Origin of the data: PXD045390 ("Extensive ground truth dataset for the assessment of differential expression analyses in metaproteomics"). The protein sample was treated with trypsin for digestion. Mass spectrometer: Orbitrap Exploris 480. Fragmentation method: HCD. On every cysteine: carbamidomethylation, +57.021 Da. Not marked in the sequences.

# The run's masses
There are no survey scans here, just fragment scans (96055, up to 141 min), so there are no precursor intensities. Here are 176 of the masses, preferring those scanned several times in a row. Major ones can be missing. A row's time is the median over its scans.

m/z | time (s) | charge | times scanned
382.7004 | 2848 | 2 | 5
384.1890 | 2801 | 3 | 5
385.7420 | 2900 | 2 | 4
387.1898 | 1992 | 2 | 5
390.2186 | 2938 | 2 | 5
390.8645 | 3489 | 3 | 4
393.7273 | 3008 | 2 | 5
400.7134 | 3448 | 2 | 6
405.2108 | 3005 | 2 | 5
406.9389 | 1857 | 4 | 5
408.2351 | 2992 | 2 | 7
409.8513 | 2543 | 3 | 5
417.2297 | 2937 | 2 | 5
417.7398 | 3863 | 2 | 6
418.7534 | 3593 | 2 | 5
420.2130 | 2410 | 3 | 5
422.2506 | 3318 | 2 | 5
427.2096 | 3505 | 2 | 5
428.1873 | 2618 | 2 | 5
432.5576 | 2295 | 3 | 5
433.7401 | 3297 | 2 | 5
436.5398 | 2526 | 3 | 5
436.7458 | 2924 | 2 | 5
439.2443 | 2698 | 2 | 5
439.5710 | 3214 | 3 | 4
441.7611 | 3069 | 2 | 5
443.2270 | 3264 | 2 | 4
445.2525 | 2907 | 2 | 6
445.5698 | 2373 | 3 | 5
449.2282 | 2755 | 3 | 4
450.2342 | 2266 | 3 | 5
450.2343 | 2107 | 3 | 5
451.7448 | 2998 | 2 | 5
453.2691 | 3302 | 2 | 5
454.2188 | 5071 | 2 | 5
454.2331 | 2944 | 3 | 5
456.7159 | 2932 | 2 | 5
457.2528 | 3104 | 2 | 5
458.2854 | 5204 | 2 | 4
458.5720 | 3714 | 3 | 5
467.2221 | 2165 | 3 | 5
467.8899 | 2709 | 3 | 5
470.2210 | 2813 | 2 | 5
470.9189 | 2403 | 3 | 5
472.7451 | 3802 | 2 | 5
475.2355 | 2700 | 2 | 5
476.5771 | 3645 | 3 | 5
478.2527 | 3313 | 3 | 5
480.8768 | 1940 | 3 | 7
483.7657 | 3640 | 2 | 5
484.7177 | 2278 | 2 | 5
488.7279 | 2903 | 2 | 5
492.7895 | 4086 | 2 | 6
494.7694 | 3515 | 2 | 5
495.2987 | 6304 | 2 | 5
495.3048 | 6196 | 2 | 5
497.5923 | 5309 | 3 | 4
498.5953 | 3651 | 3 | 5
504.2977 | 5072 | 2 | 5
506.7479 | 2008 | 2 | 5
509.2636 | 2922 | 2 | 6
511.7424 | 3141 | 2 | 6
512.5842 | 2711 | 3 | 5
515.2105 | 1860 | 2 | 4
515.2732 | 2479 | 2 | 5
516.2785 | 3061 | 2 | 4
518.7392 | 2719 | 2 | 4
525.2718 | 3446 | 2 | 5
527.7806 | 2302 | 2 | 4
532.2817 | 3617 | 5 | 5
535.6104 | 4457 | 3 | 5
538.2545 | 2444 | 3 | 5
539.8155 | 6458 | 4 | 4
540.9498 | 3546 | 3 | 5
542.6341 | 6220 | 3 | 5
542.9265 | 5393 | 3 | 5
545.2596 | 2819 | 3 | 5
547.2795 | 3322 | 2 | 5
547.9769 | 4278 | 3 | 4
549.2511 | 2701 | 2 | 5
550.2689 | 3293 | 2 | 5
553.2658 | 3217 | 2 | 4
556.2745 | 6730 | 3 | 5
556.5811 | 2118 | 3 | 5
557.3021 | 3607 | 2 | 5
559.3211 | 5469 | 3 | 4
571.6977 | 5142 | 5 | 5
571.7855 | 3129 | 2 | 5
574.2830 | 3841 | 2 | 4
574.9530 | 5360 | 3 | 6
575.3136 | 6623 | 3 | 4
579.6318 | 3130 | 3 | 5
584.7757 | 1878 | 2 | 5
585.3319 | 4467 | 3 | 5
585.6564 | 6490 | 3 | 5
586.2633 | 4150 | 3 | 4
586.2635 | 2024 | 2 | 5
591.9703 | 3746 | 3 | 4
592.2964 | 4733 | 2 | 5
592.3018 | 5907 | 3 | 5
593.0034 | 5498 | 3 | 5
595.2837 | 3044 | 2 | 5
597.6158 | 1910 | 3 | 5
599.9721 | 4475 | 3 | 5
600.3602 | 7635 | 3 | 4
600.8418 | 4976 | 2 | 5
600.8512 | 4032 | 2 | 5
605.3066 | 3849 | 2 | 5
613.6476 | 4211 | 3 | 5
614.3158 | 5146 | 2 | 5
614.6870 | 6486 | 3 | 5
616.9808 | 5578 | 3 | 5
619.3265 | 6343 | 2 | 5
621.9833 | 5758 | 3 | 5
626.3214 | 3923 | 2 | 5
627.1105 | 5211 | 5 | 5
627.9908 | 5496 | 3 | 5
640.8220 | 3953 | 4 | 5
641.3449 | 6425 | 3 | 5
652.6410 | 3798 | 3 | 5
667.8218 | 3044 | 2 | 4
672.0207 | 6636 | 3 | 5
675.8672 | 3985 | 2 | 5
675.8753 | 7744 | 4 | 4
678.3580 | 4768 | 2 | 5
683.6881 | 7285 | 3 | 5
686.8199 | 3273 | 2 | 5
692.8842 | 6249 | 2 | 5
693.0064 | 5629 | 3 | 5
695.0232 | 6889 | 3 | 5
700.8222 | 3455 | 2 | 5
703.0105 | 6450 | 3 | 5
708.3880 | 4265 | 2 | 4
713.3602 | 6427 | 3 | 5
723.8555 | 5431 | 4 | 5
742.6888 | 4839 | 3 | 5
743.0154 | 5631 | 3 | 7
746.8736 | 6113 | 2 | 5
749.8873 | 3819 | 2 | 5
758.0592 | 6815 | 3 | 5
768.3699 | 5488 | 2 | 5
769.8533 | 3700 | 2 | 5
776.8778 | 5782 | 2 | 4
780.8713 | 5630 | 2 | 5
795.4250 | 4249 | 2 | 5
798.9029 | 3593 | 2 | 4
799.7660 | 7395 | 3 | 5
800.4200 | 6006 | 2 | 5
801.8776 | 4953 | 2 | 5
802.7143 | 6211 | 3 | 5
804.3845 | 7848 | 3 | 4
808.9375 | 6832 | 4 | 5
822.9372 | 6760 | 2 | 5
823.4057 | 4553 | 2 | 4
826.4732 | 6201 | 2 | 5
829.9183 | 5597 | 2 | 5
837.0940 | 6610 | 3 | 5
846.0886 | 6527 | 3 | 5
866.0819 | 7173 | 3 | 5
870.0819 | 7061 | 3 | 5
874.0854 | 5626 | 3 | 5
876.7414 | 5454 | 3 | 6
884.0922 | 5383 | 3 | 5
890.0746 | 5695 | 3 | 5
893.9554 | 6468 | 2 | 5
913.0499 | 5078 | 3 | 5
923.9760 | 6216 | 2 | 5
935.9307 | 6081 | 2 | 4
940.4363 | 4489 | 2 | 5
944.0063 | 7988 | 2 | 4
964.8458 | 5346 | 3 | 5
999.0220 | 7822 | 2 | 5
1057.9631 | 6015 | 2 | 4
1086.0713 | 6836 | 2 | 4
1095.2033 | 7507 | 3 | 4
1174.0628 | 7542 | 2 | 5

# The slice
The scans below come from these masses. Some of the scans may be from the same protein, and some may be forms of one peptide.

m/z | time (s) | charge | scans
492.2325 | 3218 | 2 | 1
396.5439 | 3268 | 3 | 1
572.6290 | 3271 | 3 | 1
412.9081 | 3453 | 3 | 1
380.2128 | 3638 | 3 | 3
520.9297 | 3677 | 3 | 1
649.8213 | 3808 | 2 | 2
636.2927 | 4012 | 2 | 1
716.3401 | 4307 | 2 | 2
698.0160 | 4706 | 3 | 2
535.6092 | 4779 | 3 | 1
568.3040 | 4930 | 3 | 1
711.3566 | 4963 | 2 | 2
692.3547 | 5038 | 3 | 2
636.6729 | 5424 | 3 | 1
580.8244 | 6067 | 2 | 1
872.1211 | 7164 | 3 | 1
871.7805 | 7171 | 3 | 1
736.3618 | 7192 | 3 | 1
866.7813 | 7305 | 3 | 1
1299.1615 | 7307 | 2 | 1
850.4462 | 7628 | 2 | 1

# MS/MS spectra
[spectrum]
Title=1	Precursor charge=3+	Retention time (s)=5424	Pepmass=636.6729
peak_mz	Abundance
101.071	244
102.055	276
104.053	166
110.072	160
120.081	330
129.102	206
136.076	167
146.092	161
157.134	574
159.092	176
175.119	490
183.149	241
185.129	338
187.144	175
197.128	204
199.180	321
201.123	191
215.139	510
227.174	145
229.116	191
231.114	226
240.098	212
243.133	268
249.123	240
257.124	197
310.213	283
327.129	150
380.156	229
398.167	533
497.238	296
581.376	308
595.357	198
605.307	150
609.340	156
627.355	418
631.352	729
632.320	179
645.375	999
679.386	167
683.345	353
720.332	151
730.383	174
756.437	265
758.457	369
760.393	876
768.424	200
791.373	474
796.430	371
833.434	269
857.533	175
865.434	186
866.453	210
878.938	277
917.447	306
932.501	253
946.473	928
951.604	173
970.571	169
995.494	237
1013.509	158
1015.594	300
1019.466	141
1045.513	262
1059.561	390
Peak assignments:
y1 +R	175.119
y5	683.345
y6 +I	796.430
b8	768.424
b10 +MN	1013.509
b10-18	995.494
E immonium	102.055
M immonium	104.053
H immonium	110.072
Plausible peptides: {"KPDGSVLAMNVIEEIHR": "90%"}
Source protein: Fructose-1,6-bisphosphate aldolase (pRL120196, Q1M4R3, Rhizobium johnstonii)
Probable co-eluting peptide: LTLWEGAQSIR (2+, m/z 637.35): b2 215.139, y6 631.352, y7 760.393, y8 946.473, y9 1059.561

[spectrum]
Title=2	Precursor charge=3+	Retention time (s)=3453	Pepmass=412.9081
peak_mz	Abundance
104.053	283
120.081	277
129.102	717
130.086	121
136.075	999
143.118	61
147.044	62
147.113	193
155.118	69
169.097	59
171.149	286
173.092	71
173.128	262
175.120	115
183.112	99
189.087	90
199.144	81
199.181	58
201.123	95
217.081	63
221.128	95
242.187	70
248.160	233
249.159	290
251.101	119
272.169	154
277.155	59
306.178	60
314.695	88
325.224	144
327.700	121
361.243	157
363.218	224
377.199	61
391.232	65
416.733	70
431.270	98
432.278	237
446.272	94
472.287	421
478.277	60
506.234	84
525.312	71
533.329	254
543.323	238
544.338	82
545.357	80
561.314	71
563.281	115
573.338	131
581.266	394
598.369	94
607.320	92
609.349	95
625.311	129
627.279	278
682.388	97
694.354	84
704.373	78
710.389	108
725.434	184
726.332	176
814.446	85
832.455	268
Peak assignments:
y1 +K	147.113
y2 +T	248.160
y3 +L	361.243
y4 +A	432.278
y5 +T	533.329
y8 +PAM	832.455
y8^2	416.733
b2 +YL	277.155
b5 +KPA	573.338
b6 +M	704.373
y1-18	129.102
y1-17	130.086
y8-18	814.446
a2	249.159
M immonium	104.053
Y immonium	136.075
Plausible peptides: {"YLKPAMTALTK": "90%"}
Source protein: Fructose-1,6-bisphosphate aldolase (pRL120196, Q1M4R3, Rhizobium johnstonii)

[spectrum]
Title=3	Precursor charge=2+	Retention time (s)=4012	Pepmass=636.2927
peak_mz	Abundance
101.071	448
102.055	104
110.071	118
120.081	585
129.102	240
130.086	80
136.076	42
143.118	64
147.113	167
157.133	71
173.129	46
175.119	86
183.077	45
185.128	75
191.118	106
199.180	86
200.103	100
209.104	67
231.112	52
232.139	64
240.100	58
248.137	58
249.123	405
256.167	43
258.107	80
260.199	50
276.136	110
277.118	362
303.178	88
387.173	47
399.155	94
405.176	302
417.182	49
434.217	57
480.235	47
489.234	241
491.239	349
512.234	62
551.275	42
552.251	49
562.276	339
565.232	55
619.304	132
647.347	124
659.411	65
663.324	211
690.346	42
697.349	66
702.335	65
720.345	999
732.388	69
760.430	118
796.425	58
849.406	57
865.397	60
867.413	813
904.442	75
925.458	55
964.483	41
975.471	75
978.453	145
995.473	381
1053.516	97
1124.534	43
Peak assignments:
y1 +R	175.119
y2 +G	232.139
y3 +A	303.178
y4 +M	434.217
y5 +G	491.239
y6 +A	562.276
y7 +T	663.324
y8 +G	720.345
y9 +F	867.413
y10 +Q	995.473
b2 +FE	277.118
b3 +Q	405.176
b4 +F	552.251
y8-18	702.335
y9-18	849.406
y10-17	978.453
y10-18^2	489.234
a2	249.123
int. EQ-18	240.100
int. QF-28	248.137
int. EQ	258.107
int. QF	276.136
Q immonium	101.071
E immonium	102.055
F immonium	120.081
Plausible peptides: {"FEQFGTAGMAGR": "99%"}
Source protein: Fructose-1,6-bisphosphate aldolase (pRL120196, Q1M4R3, Rhizobium johnstonii)

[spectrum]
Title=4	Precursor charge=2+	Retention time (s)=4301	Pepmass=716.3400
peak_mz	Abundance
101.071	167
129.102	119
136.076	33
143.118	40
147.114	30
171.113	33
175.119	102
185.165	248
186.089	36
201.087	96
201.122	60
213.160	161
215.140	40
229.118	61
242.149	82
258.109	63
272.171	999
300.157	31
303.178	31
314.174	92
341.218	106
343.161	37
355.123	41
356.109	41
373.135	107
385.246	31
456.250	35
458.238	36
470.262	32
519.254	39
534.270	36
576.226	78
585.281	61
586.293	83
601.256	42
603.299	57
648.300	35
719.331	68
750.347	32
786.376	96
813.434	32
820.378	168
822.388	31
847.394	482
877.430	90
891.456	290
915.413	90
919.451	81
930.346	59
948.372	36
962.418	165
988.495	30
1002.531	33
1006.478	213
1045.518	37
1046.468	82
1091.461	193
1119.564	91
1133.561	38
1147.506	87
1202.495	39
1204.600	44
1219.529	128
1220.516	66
Peak assignments:
y1 +R	175.119
y2 +P	272.171
y4 +FD	534.270
y6 +SE	750.347
y7 +P	847.394
y8 +D	962.418
y9 +E	1091.461
y10 +Q	1219.529
b2 +VL	213.160
b3 +Q	341.218
b4 +E	470.262
b5 +D	585.281
y10-17	1202.495
y10-18^2	601.256
a2	185.165
int. LQ	242.149
int. QE	258.109
int. QED-18	355.123
int. QED	373.135
int. PSEFD	576.226
Q immonium	101.071
Plausible peptides: {"VLQEDPSEFDPR": "99%"}
Source protein: Fructose-1,6-bisphosphate aldolase (pRL120196, Q1M4R3, Rhizobium johnstonii)
Probable co-eluting peptide: GIITMEAEGAGEPR (2+, m/z 715.85): b2 171.113, b4 385.246, y4 458.238, y6 586.293, y8 786.376, y9 915.413, y11 1147.506

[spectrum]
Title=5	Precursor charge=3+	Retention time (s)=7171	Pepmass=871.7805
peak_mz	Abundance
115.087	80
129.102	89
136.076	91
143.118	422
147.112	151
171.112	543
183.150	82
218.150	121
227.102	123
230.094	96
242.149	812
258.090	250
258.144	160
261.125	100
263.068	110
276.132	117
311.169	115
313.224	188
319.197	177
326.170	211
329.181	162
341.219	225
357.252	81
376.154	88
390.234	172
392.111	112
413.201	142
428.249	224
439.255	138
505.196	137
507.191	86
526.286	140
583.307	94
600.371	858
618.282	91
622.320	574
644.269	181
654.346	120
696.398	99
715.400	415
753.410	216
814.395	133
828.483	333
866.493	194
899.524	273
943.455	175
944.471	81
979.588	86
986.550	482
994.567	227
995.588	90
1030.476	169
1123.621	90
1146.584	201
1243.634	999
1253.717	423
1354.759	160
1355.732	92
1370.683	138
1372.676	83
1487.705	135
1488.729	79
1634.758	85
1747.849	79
Peak assignments:
y1 +K	147.112
y2 +A	218.150
y3 +T	319.197
y4 +A	390.234
y6 +PI	600.371
y7 +D	715.400
y8 +L	828.483
y9 +A	899.524
y10 +S	986.550
y11 +C	1146.584
y12 +P	1243.634
y12^2	622.320
y13 +E	1372.676
y14 +D	1487.705
b2 +AV	171.112
b3 +A	242.149
b4 +V	341.219
b5 +S	428.249
b7 +PE	654.346
b8 +V	753.410
b9 +I	866.493
b10 +L	979.588
b13 +M(ox)DE	1370.683
y1-18	129.102
a2	143.118
a4	313.224
int. PE	227.102
int. PC-28	230.094
int. PC	258.090
int. AVS	258.144
int. LM(ox)	261.125
int. M(ox)D	263.068
int. PEV	326.170
int. LM(ox)D	376.154
int. M(ox)DE	392.111
int. VSPE	413.201
int. PEVI	439.255
int. LM(ox)DE	505.196
int. PCSALD	644.269
Plausible peptides: {"AVAVSPEVILM(ox)DEPCSALDPIATAK": "99%"}
Source protein: Phosphate import ATP-binding protein PstB 1 (pstB1, Q1MLW4, Rhizobium johnstonii)

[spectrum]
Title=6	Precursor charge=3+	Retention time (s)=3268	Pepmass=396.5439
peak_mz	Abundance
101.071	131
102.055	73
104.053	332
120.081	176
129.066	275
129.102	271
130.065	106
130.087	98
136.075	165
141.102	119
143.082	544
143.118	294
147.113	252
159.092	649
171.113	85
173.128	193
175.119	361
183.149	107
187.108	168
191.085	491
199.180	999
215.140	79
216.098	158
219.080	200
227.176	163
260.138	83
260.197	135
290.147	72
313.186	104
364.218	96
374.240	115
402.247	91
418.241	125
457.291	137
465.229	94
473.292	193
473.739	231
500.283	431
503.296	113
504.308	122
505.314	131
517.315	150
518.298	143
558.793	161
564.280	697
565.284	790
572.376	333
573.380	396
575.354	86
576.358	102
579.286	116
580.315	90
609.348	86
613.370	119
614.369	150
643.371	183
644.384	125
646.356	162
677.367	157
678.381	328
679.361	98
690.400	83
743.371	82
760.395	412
Peak assignments:
y1 +R	175.119
y2 +D	290.147
y3 +K	418.241
y4 +V	517.315
y5 +E	646.356
y6 +N	760.395
y7^2 +W	473.739
y9^2 +GL	558.793
b2 +AG	129.066
y4-17	500.283
y6-17	743.371
y7-17^2	465.229
a2	101.071
E immonium	102.055
W immonium	159.092
Plausible peptides: {"AGLWNEVKDR": "99%"}
Source protein: Phosphate import ATP-binding protein PstB 1 (pstB1, Q1MLW4, Rhizobium johnstonii)

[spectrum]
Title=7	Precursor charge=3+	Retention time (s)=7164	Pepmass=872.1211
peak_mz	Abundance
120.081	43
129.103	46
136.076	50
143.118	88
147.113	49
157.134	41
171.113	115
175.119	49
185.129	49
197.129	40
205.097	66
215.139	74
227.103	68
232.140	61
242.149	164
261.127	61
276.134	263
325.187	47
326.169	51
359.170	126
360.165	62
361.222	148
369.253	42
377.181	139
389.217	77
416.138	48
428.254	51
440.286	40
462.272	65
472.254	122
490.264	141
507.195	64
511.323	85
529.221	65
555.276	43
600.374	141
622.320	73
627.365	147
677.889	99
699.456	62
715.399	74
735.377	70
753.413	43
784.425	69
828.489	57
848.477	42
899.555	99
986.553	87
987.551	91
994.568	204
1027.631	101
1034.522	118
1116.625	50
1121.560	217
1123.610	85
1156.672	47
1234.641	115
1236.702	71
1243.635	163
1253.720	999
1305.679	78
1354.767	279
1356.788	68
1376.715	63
Peak assignments:
y1 +K	147.113
y6	600.374
y7 +D	715.399
y8 +L	828.489
y10 +SA	986.553
y12 +PC	1243.635
y12^2	622.320
b2 +AV	171.113
b3 +A	242.149
b5 +VS	428.254
b8 +PEV	753.413
y1-18	129.103
a2	143.118
y10 M+1	987.551
Plausible peptides: {"AVAVSPEVILM(ox)DEPCSALDPIATAK as its M+1 isotope": "90%"}
Source protein: Phosphate import ATP-binding protein PstB 1 (pstB1, Q1MLW4, Rhizobium johnstonii)

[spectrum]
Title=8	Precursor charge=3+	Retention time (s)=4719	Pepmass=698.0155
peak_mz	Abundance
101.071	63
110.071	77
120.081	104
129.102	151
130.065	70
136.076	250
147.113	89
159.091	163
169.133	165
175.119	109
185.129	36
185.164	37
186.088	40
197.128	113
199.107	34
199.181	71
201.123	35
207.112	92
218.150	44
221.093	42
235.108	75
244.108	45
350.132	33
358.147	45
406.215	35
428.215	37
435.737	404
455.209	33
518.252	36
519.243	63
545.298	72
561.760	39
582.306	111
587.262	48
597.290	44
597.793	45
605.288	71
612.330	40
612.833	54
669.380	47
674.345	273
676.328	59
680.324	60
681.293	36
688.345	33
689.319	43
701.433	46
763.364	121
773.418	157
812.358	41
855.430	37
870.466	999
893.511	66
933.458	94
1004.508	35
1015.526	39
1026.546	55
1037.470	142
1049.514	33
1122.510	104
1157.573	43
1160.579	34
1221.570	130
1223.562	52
Peak assignments:
y1 +R	175.119
y4 +EIQ	545.298
y5 +E	674.345
y6 +V	773.418
y7 +P	870.466
y7^2	435.737
y9 +GV	1026.546
b2 +YG	221.093
b6	681.293
b10	1122.510
b10^2	561.760
b11 +V	1221.570
b11-64	1157.573
int. VP-28	169.133
int. GQ	186.088
int. VP	197.128
int. PT	199.107
int. WG	244.108
Q immonium	101.071
Y immonium	136.076
W immonium	159.091
Plausible peptides: {"YGGQM(ox)KPTWGVPVEEIQR as its M+1 isotope": "90%"}
Source protein: Fructose-1,6-bisphosphate aldolase (pRL120196, Q1M4R3, Rhizobium johnstonii)

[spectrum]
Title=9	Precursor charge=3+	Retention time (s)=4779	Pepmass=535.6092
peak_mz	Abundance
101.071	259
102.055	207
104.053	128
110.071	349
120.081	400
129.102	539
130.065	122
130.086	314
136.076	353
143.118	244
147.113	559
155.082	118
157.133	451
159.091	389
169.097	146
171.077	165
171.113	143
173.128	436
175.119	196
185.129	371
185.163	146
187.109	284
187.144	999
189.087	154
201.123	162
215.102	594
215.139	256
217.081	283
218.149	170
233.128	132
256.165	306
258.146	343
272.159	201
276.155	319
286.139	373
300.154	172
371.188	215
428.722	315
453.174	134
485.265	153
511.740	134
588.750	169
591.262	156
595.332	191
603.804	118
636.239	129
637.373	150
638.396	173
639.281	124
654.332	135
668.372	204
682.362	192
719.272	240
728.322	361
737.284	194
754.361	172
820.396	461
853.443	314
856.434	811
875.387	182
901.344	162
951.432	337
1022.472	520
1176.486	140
Peak assignments:
y1 +K	147.113
y8	820.396
y9 +M	951.432
y10 +A	1022.472
y10^2	511.740
y12^2 +AI	603.804
b2 +VD	215.102
b3 +A	286.139
y1-18	129.102
y1-17	130.086
a2	187.109
a3	258.146
int. ALA	256.165
int. DAL	300.154
M immonium	104.053
H immonium	110.071
Y immonium	136.076
Plausible peptides: {"VDALAIAMGTSHGAYK": "90%"}
Source protein: Fructose-1,6-bisphosphate aldolase (pRL120196, Q1M4R3, Rhizobium johnstonii)

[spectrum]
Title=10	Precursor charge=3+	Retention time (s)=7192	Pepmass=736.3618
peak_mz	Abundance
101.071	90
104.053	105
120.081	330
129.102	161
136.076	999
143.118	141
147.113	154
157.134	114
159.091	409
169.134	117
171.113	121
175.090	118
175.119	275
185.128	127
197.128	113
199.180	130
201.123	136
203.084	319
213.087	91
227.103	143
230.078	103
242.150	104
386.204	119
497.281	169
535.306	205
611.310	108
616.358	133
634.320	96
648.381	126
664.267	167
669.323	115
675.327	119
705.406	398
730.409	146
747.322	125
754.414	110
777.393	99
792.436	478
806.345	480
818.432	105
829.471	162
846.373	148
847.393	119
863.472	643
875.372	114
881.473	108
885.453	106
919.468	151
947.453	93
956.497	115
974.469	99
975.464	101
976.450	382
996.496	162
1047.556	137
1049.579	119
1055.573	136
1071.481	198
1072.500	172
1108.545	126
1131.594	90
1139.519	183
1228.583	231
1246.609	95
Peak assignments:
y1 +R	175.119
y6	730.409
y9 +PDI	1055.573
y17^2	996.496
b2-18	197.128
Y immonium	136.076
Plausible peptides: {"ITLDTDDVYDPDIDVVELR as its M+1 isotope": "50%"}
Source protein: Phosphate import ATP-binding protein PstB 1 (pstB1, Q1MLW4, Rhizobium johnstonii), if the peptide is right

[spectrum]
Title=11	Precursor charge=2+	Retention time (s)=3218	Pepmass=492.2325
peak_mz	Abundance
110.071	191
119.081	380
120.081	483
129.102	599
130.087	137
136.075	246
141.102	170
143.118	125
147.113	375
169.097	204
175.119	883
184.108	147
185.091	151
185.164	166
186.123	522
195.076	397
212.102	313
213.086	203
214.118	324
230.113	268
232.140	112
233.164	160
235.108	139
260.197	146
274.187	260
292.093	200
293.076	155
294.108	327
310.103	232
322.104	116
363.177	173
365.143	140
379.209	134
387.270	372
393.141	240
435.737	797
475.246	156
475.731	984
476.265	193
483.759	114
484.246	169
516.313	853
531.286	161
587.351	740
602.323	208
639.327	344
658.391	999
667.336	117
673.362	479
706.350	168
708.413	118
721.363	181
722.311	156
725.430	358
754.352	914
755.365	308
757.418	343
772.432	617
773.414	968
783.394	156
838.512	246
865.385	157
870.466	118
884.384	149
Peak assignments:
y1 +R	175.119
y2 +G	232.140
y3 +M	363.177
y4 +I	476.265
y5 +Y	639.327
y6 +D	754.352
b2 +TQ	230.113
y7-17	865.385
b2-18	212.102
b2-17	213.086
Y immonium	136.075
Plausible peptides: {"TQDYIMGR": "99%"}
Source protein: Phosphate import ATP-binding protein PstB 1 (pstB1, Q1MLW4, Rhizobium johnstonii)
Probable co-eluting peptide: NPDAAELVR (2+, m/z 492.76): y2 274.187, y3 387.270, y4 516.313, y5 587.351, y6 658.391, y7 773.414, y8 870.466

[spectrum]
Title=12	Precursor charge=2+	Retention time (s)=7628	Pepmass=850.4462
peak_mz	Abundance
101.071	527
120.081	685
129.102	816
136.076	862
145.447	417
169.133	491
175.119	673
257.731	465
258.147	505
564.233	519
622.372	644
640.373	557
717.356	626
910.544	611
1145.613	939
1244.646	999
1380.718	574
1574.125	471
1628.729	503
Peak assignments: nothing assigned
Plausible peptides: no reliable match

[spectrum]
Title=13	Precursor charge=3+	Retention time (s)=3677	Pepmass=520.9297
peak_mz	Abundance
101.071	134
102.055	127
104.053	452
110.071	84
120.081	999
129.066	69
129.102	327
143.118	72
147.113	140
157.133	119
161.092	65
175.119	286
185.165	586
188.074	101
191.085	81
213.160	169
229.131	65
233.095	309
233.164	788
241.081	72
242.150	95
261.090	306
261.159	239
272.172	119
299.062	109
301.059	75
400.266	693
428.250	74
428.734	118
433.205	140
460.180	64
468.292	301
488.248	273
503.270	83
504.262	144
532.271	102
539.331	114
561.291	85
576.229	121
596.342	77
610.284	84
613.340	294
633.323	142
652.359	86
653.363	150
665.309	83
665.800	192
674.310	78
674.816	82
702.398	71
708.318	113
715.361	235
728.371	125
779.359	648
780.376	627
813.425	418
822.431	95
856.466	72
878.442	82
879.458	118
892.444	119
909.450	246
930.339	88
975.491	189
Peak assignments:
y1 +K	147.113
y3 +PR	400.266
y7	878.442
y8 +P	975.491
y8^2	488.248
y10^2 +ED	610.284
y11^2 +Q	674.310
b2 +VL	213.160
y1-18	129.102
y11-17^2	665.800
b6-17	665.309
a2	185.165
int. PSEFD	576.229
Q immonium	101.071
E immonium	102.055
F immonium	120.081
y11^2 M+1	674.816
Plausible peptides: {"VLQEDPSEFDPRK as its M+1 isotope": "99%"}
Source protein: Fructose-1,6-bisphosphate aldolase (pRL120196, Q1M4R3, Rhizobium johnstonii)

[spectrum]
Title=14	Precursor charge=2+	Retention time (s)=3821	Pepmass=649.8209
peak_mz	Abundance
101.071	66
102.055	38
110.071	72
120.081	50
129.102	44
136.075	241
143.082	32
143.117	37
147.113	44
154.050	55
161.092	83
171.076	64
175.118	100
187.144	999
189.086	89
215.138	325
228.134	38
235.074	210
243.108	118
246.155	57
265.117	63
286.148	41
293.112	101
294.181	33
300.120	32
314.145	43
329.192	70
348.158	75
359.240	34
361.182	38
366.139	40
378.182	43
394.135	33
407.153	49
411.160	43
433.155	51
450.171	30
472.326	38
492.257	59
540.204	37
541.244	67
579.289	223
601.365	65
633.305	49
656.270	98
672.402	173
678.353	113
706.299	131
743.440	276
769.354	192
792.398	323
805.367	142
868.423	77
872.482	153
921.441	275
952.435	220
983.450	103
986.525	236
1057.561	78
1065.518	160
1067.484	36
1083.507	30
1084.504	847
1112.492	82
Peak assignments:
y1 +R	175.118
y3 +GP	329.192
y4 +Y	492.257
y5 +S	579.289
y6 +V	678.353
y7 +N	792.398
y8 +E	921.441
y9 +Y	1084.504
b2 +TI	215.138
y9-17	1067.484
b8-18	952.435
a2	187.144
int. YE-28	265.117
int. YE	293.112
int. YEN	407.153
E immonium	102.055
Y immonium	136.075
Plausible peptides: {"TIYENVSYGPR": "99%"}
Source protein: Phosphate import ATP-binding protein PstB 1 (pstB1, Q1MLW4, Rhizobium johnstonii)
Probable co-eluting peptide: AGNANEAAELIAR (2+, m/z 650.34): b3 243.108, y2 246.155, b4 314.145, y3 359.240, y4 472.326, y5 601.365, y6 672.402, y7 743.440, y8 872.482, y9 986.525, y10 1057.561

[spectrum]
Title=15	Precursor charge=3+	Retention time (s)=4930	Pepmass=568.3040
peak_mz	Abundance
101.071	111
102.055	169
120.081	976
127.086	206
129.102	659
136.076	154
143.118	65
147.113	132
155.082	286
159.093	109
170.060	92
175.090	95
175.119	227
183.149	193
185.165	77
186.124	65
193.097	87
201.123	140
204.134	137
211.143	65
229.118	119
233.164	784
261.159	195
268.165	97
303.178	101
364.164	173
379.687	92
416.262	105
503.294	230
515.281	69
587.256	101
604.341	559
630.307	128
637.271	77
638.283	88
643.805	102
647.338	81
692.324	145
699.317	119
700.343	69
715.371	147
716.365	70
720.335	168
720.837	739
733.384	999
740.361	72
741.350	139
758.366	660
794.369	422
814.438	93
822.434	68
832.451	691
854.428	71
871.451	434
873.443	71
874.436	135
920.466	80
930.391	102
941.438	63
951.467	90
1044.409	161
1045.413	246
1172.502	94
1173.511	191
Peak assignments:
y1 +R	175.119
y2 +Q	303.178
y3 +L	416.262
y4 +S	503.294
y5 +T	604.341
y6 +E	733.384
y7 +V	832.451
b5	515.281
b6 +D	630.307
b7 +Q	758.366
b7^2	379.687
b8 +I	871.451
y6-18	715.371
y7-18	814.438
b7-18	740.361
b8-17	854.428
Q immonium	101.071
E immonium	102.055
Plausible peptides: {"SKADLDQIVETSLQR": "98%"}
Source protein: Phosphate import ATP-binding protein PstB 1 (pstB1, Q1MLW4, Rhizobium johnstonii)

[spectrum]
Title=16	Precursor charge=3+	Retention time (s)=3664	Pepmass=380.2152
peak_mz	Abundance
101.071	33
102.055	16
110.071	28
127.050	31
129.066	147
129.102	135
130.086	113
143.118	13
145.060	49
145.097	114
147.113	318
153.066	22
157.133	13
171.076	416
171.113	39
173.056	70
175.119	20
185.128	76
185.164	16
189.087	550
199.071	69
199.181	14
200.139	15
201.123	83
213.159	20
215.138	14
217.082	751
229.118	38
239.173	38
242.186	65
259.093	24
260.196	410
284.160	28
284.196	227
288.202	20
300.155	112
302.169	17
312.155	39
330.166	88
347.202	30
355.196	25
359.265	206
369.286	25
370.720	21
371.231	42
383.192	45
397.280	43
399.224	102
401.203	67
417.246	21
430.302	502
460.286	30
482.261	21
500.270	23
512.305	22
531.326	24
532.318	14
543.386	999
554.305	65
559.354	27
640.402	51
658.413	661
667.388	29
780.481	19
Peak assignments:
y1 +R	175.119
y2 +L	288.202
y3 +E	417.246
y4 +H	554.305
y5 +I	667.388
b2 +VE	229.118
b8^2	482.261
a2	201.123
a3	330.166
E immonium	102.055
H immonium	110.071
Plausible peptides: {"VEELIHELR as its M+1 isotope": "80%"}
Source protein: Phosphate import ATP-binding protein PstB 1 (pstB1, Q1MLW4, Rhizobium johnstonii), if the peptide is right

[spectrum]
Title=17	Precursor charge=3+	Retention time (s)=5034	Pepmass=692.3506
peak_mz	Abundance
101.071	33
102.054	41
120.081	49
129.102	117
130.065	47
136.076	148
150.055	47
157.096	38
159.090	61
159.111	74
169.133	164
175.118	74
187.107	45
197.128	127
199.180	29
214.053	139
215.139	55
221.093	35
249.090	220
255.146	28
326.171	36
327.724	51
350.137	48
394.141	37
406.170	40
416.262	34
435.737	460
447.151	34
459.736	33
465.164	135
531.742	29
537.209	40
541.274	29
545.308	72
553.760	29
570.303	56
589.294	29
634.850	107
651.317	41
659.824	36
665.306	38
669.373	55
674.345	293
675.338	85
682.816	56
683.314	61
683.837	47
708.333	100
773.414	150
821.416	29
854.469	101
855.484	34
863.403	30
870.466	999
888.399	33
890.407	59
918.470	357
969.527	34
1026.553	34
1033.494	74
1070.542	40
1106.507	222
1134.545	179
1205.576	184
Peak assignments:
y1 +R	175.118
y3 +IQ	416.262
y4 +E	545.308
y5 +E	674.345
y6 +V	773.414
y7 +P	870.466
y7^2	435.737
y8 +V	969.527
y9 +G	1026.553
b2 +YG	221.093
b4 +GQ	406.170
b5 +M	537.209
b6 +K	665.306
b8 +PT	863.403
b10 +WG	1106.507
b10^2	553.760
b11 +V	1205.576
int. GV-28	129.102
int. GV	157.096
int. VP-28	169.133
int. VP	197.128
int. PVE	326.171
int. PTWGV	541.274
Q immonium	101.071
E immonium	102.054
Y immonium	136.076
W immonium	159.090
Plausible peptides: {"YGGQMKPTWGVPVEEIQR": "99%"}
Source protein: Fructose-1,6-bisphosphate aldolase (pRL120196, Q1M4R3, Rhizobium johnstonii)
Probable co-eluting peptide: TM(ox)TDPLGDM(ox)LTR (2+, m/z 691.82): b2 249.090, b3 350.137, b4 465.164, y6 708.333, y7 821.416, y8 918.470, y9 1033.494, y10 1134.545

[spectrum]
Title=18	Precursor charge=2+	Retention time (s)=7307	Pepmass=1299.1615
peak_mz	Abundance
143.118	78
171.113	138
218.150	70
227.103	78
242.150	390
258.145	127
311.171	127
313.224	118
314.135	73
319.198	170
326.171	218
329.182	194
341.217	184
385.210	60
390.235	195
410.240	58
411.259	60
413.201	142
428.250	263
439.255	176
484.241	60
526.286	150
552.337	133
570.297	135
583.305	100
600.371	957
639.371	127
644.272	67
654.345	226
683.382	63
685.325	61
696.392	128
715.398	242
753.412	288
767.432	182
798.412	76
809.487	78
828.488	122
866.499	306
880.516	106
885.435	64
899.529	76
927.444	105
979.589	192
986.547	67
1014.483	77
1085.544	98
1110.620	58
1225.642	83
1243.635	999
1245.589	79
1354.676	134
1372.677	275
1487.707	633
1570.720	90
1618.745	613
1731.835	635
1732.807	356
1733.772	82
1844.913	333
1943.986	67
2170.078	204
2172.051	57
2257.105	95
Compared with scan 5, the neutral mass is about 16.01 Da lighter. The peaks in common include that scan's y4, y6, y7, y8, y10, y12, y13 and y14.
Peak assignments:
y2 +AK	218.150
y3 +T	319.198
y4 +A	390.235
y6 +PI	600.371
y7 +D	715.398
y8 +L	828.488
y10 +SA	986.547
y12 +PC	1243.635
y13 +E	1372.677
y14 +D	1487.707
y15 +M	1618.745
y16 +L	1731.835
y17 +I	1844.913
y18 +V	1943.986
y20 +PE	2170.078
y20^2	1085.544
y21 +S	2257.105
b2 +AV	171.113
b3 +A	242.150
b4 +V	341.217
b5 +S	428.250
b7 +PE	654.345
b8 +V	753.412
b9 +I	866.499
b10 +L	979.589
b11 +M	1110.620
b12 +D	1225.642
b5-18	410.240
a2	143.118
a4	313.224
int. PE	227.103
int. AVS	258.145
int. SPE	314.135
int. PEV	326.171
int. VSPE	413.201
int. PEVI	439.255
int. PEVIL	552.337
int. PCSALD	644.272
int. PEVILM	683.382
Plausible peptides: {"AVAVSPEVILMDEPCSALDPIATAK": "99%"}
Source protein: Phosphate import ATP-binding protein PstB 1 (pstB1, Q1MLW4, Rhizobium johnstonii)

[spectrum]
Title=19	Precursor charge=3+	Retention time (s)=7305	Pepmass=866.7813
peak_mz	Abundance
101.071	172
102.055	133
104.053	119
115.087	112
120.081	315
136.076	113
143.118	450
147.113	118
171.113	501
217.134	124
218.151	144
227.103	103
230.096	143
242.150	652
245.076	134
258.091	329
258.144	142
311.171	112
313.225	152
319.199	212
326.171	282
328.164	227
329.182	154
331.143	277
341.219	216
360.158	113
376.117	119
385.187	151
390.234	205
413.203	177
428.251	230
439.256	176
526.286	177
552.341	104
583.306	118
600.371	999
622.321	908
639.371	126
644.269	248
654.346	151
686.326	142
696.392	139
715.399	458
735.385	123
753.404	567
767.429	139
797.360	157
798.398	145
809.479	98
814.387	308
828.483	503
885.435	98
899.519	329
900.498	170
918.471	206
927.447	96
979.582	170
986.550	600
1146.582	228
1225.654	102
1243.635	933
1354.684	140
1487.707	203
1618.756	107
Peak assignments:
y1 +K	147.113
y2 +A	218.151
y3 +T	319.199
y4 +A	390.234
y6 +PI	600.371
y7 +D	715.399
y8 +L	828.483
y9 +A	899.519
y10 +S	986.550
y11 +C	1146.582
y12 +P	1243.635
y12^2	622.321
y14 +DE	1487.707
y15 +M	1618.756
b2 +AV	171.113
b3 +A	242.150
b4 +V	341.219
b5 +S	428.251
b7 +PE	654.346
b10 +VIL	979.582
b12 +MD	1225.654
b13 +E	1354.684
a2	143.118
a4	313.225
int. PE	227.103
int. PC-28	230.096
int. DE	245.076
int. PC	258.091
int. AVS	258.144
int. PEV	326.171
int. LMD	360.158
int. MDE	376.117
int. VSPE	413.203
int. PEVI	439.256
int. PEVIL	552.341
int. PCSALD	644.269
E immonium	102.055
M immonium	104.053
Plausible peptides: {"AVAVSPEVILMDEPCSALDPIATAK as its M+1 isotope": "99%"}
Source protein: Phosphate import ATP-binding protein PstB 1 (pstB1, Q1MLW4, Rhizobium johnstonii)

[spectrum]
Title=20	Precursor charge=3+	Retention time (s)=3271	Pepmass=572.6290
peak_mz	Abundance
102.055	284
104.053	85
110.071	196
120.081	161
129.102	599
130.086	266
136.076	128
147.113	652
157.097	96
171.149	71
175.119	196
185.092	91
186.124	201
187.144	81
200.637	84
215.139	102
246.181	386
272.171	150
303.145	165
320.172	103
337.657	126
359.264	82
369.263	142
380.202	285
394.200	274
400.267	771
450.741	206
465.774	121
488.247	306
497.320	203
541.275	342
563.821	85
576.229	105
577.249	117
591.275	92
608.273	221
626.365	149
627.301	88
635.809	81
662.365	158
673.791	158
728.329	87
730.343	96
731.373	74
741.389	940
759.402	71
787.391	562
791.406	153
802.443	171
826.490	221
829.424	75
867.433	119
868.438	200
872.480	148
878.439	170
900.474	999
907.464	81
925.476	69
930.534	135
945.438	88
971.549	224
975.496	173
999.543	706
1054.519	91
Peak assignments:
y1 +K	147.113
y3 +PR	400.267
y3^2	200.637
y5 +FD	662.365
y6 +E	791.406
y7 +S	878.439
y8 +P	975.496
y8^2	488.247
b3 +RVL	369.263
b4 +Q	497.320
b5 +E	626.365
b6 +D	741.389
b8 +PS	925.476
b9 +E	1054.519
y1-18	129.102
y1-17	130.086
b2-17^2	120.081
b8-18	907.464
int. PSEFD	576.229
E immonium	102.055
Plausible peptides: {"RVLQEDPSEFDPRK": "99%"}
Source protein: Fructose-1,6-bisphosphate aldolase (pRL120196, Q1M4R3, Rhizobium johnstonii)
Probable co-eluting peptide: YRPCPLLVK (2+, m/z 573.33): y2 246.181, b2 320.172, y3 359.264, b6 787.391, y7 826.490, b7 900.474, b8 999.543

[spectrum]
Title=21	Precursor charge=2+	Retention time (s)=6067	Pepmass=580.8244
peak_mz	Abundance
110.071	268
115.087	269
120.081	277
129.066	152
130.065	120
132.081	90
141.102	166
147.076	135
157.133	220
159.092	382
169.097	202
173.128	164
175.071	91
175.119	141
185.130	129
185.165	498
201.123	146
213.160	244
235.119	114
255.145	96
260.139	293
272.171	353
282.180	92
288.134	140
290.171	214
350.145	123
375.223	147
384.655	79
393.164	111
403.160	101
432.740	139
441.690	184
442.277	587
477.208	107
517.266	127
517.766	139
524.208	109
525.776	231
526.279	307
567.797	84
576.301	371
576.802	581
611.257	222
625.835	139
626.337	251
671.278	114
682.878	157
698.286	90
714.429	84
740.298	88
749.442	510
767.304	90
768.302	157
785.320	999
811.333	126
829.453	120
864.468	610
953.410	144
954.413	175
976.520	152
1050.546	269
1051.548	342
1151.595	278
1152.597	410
Peak assignments:
y1 +R	175.119
y6	714.429
y7 +D	829.453
y8 +F	976.520
b2 +AL	185.130
a2	157.133
F immonium	120.081
Plausible peptides: {"ALFDVNLNVR": "65%"}
Source protein: Phosphate import ATP-binding protein PstB 1 (pstB1, Q1MLW4, Rhizobium johnstonii), if the peptide is right

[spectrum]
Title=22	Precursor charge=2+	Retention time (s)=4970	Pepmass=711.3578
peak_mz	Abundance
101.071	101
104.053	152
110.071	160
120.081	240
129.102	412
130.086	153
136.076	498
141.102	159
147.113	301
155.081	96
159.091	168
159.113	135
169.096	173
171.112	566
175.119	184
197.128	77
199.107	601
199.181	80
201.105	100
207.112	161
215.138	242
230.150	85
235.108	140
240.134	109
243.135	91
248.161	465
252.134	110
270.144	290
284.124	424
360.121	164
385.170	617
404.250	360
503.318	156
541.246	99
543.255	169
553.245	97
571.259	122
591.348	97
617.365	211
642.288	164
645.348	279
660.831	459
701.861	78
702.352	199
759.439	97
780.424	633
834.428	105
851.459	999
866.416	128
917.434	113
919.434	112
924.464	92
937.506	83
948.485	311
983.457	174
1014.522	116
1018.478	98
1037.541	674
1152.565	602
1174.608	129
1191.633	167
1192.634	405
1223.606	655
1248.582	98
Peak assignments:
y1 +K	147.113
y2 +T	248.161
y4 +GV	404.250
y5 +V	503.318
y6 +N	617.365
y7 +Y	780.424
y8 +A	851.459
y9 +W	1037.541
y10 +D	1152.565
y11 +A	1223.606
y12^2 +P	660.831
b2 +TP	199.107
b3 +A	270.144
b4 +D	385.170
b6 +WA	642.288
y1-18	129.102
y1-17	130.086
y2-18	230.150
y8-17	834.428
b3-18	252.134
b5-18	553.245
a2	171.112
p-18^2	702.352
int. PA-28	141.102
int. PA	169.096
int. AY-28	207.112
int. AY	235.108
int. PAD	284.124
Y immonium	136.076
W immonium	159.091
Plausible peptides: {"TPADWAYNVGVTK": "99%"}
Source protein: Fructose-1,6-bisphosphate aldolase (pRL120196, Q1M4R3, Rhizobium johnstonii)

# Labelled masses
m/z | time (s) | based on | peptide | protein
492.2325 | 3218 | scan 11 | TQDYIMGR | pstB1
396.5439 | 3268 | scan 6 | AGLWNEVKDR | pstB1
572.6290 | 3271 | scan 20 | RVLQEDPSEFDPRK | Fructose-1,6-bisphosphate aldolase (Q1M4R3)
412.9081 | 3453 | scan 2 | YLKPAMTALTK | Fructose-1,6-bisphosphate aldolase (Q1M4R3)
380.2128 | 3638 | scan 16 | VEELIHELR as its M+1 isotope (uncertain) | pstB1, if the peptide is right
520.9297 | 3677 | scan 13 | VLQEDPSEFDPRK as its M+1 isotope | Fructose-1,6-bisphosphate aldolase (Q1M4R3)
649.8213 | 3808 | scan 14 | TIYENVSYGPR | pstB1
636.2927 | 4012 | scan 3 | FEQFGTAGMAGR | Fructose-1,6-bisphosphate aldolase (Q1M4R3)
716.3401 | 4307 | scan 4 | VLQEDPSEFDPR | Fructose-1,6-bisphosphate aldolase (Q1M4R3)
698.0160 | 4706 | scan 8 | YGGQM(ox)KPTWGVPVEEIQR as its M+1 isotope | Fructose-1,6-bisphosphate aldolase (Q1M4R3)
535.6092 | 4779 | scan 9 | VDALAIAMGTSHGAYK | Fructose-1,6-bisphosphate aldolase (Q1M4R3)
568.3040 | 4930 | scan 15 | SKADLDQIVETSLQR | pstB1
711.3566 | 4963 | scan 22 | TPADWAYNVGVTK | Fructose-1,6-bisphosphate aldolase (Q1M4R3)
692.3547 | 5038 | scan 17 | YGGQMKPTWGVPVEEIQR | Fructose-1,6-bisphosphate aldolase (Q1M4R3)
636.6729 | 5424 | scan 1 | KPDGSVLAMNVIEEIHR | Fructose-1,6-bisphosphate aldolase (Q1M4R3)
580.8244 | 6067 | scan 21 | ALFDVNLNVR (uncertain) | pstB1, if the peptide is right
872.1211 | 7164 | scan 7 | AVAVSPEVILM(ox)DEPCSALDPIATAK as its M+1 isotope | pstB1
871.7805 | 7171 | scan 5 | AVAVSPEVILM(ox)DEPCSALDPIATAK | pstB1
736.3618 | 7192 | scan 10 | ITLDTDDVYDPDIDVVELR as its M+1 isotope (only a guess) | pstB1, if the peptide is right
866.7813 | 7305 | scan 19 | AVAVSPEVILMDEPCSALDPIATAK as its M+1 isotope | pstB1
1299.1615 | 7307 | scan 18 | AVAVSPEVILMDEPCSALDPIATAK | pstB1
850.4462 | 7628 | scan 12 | not assigned | -

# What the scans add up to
- Scans 1, 2, 3, 4, 8, 9, 13, 17, 20 and 22: 9 peptides of Fructose-1,6-bisphosphate aldolase (pRL120196, Q1M4R3, Rhizobium johnstonii). These scans cover residues 114-126, 187-202, 206-222, 248-265, 290-314 and 320-331 of its 354 residues.
- Scans 5, 6, 7, 11, 14, 15, 18 and 19: 5 peptides of Phosphate import ATP-binding protein PstB 1 (pstB1, Q1MLW4, Rhizobium johnstonii). These scans cover residues 119-129, 136-160, 181-205 and 262-269 of its 271 residues. Scans 10, 16 and 21 may belong here too.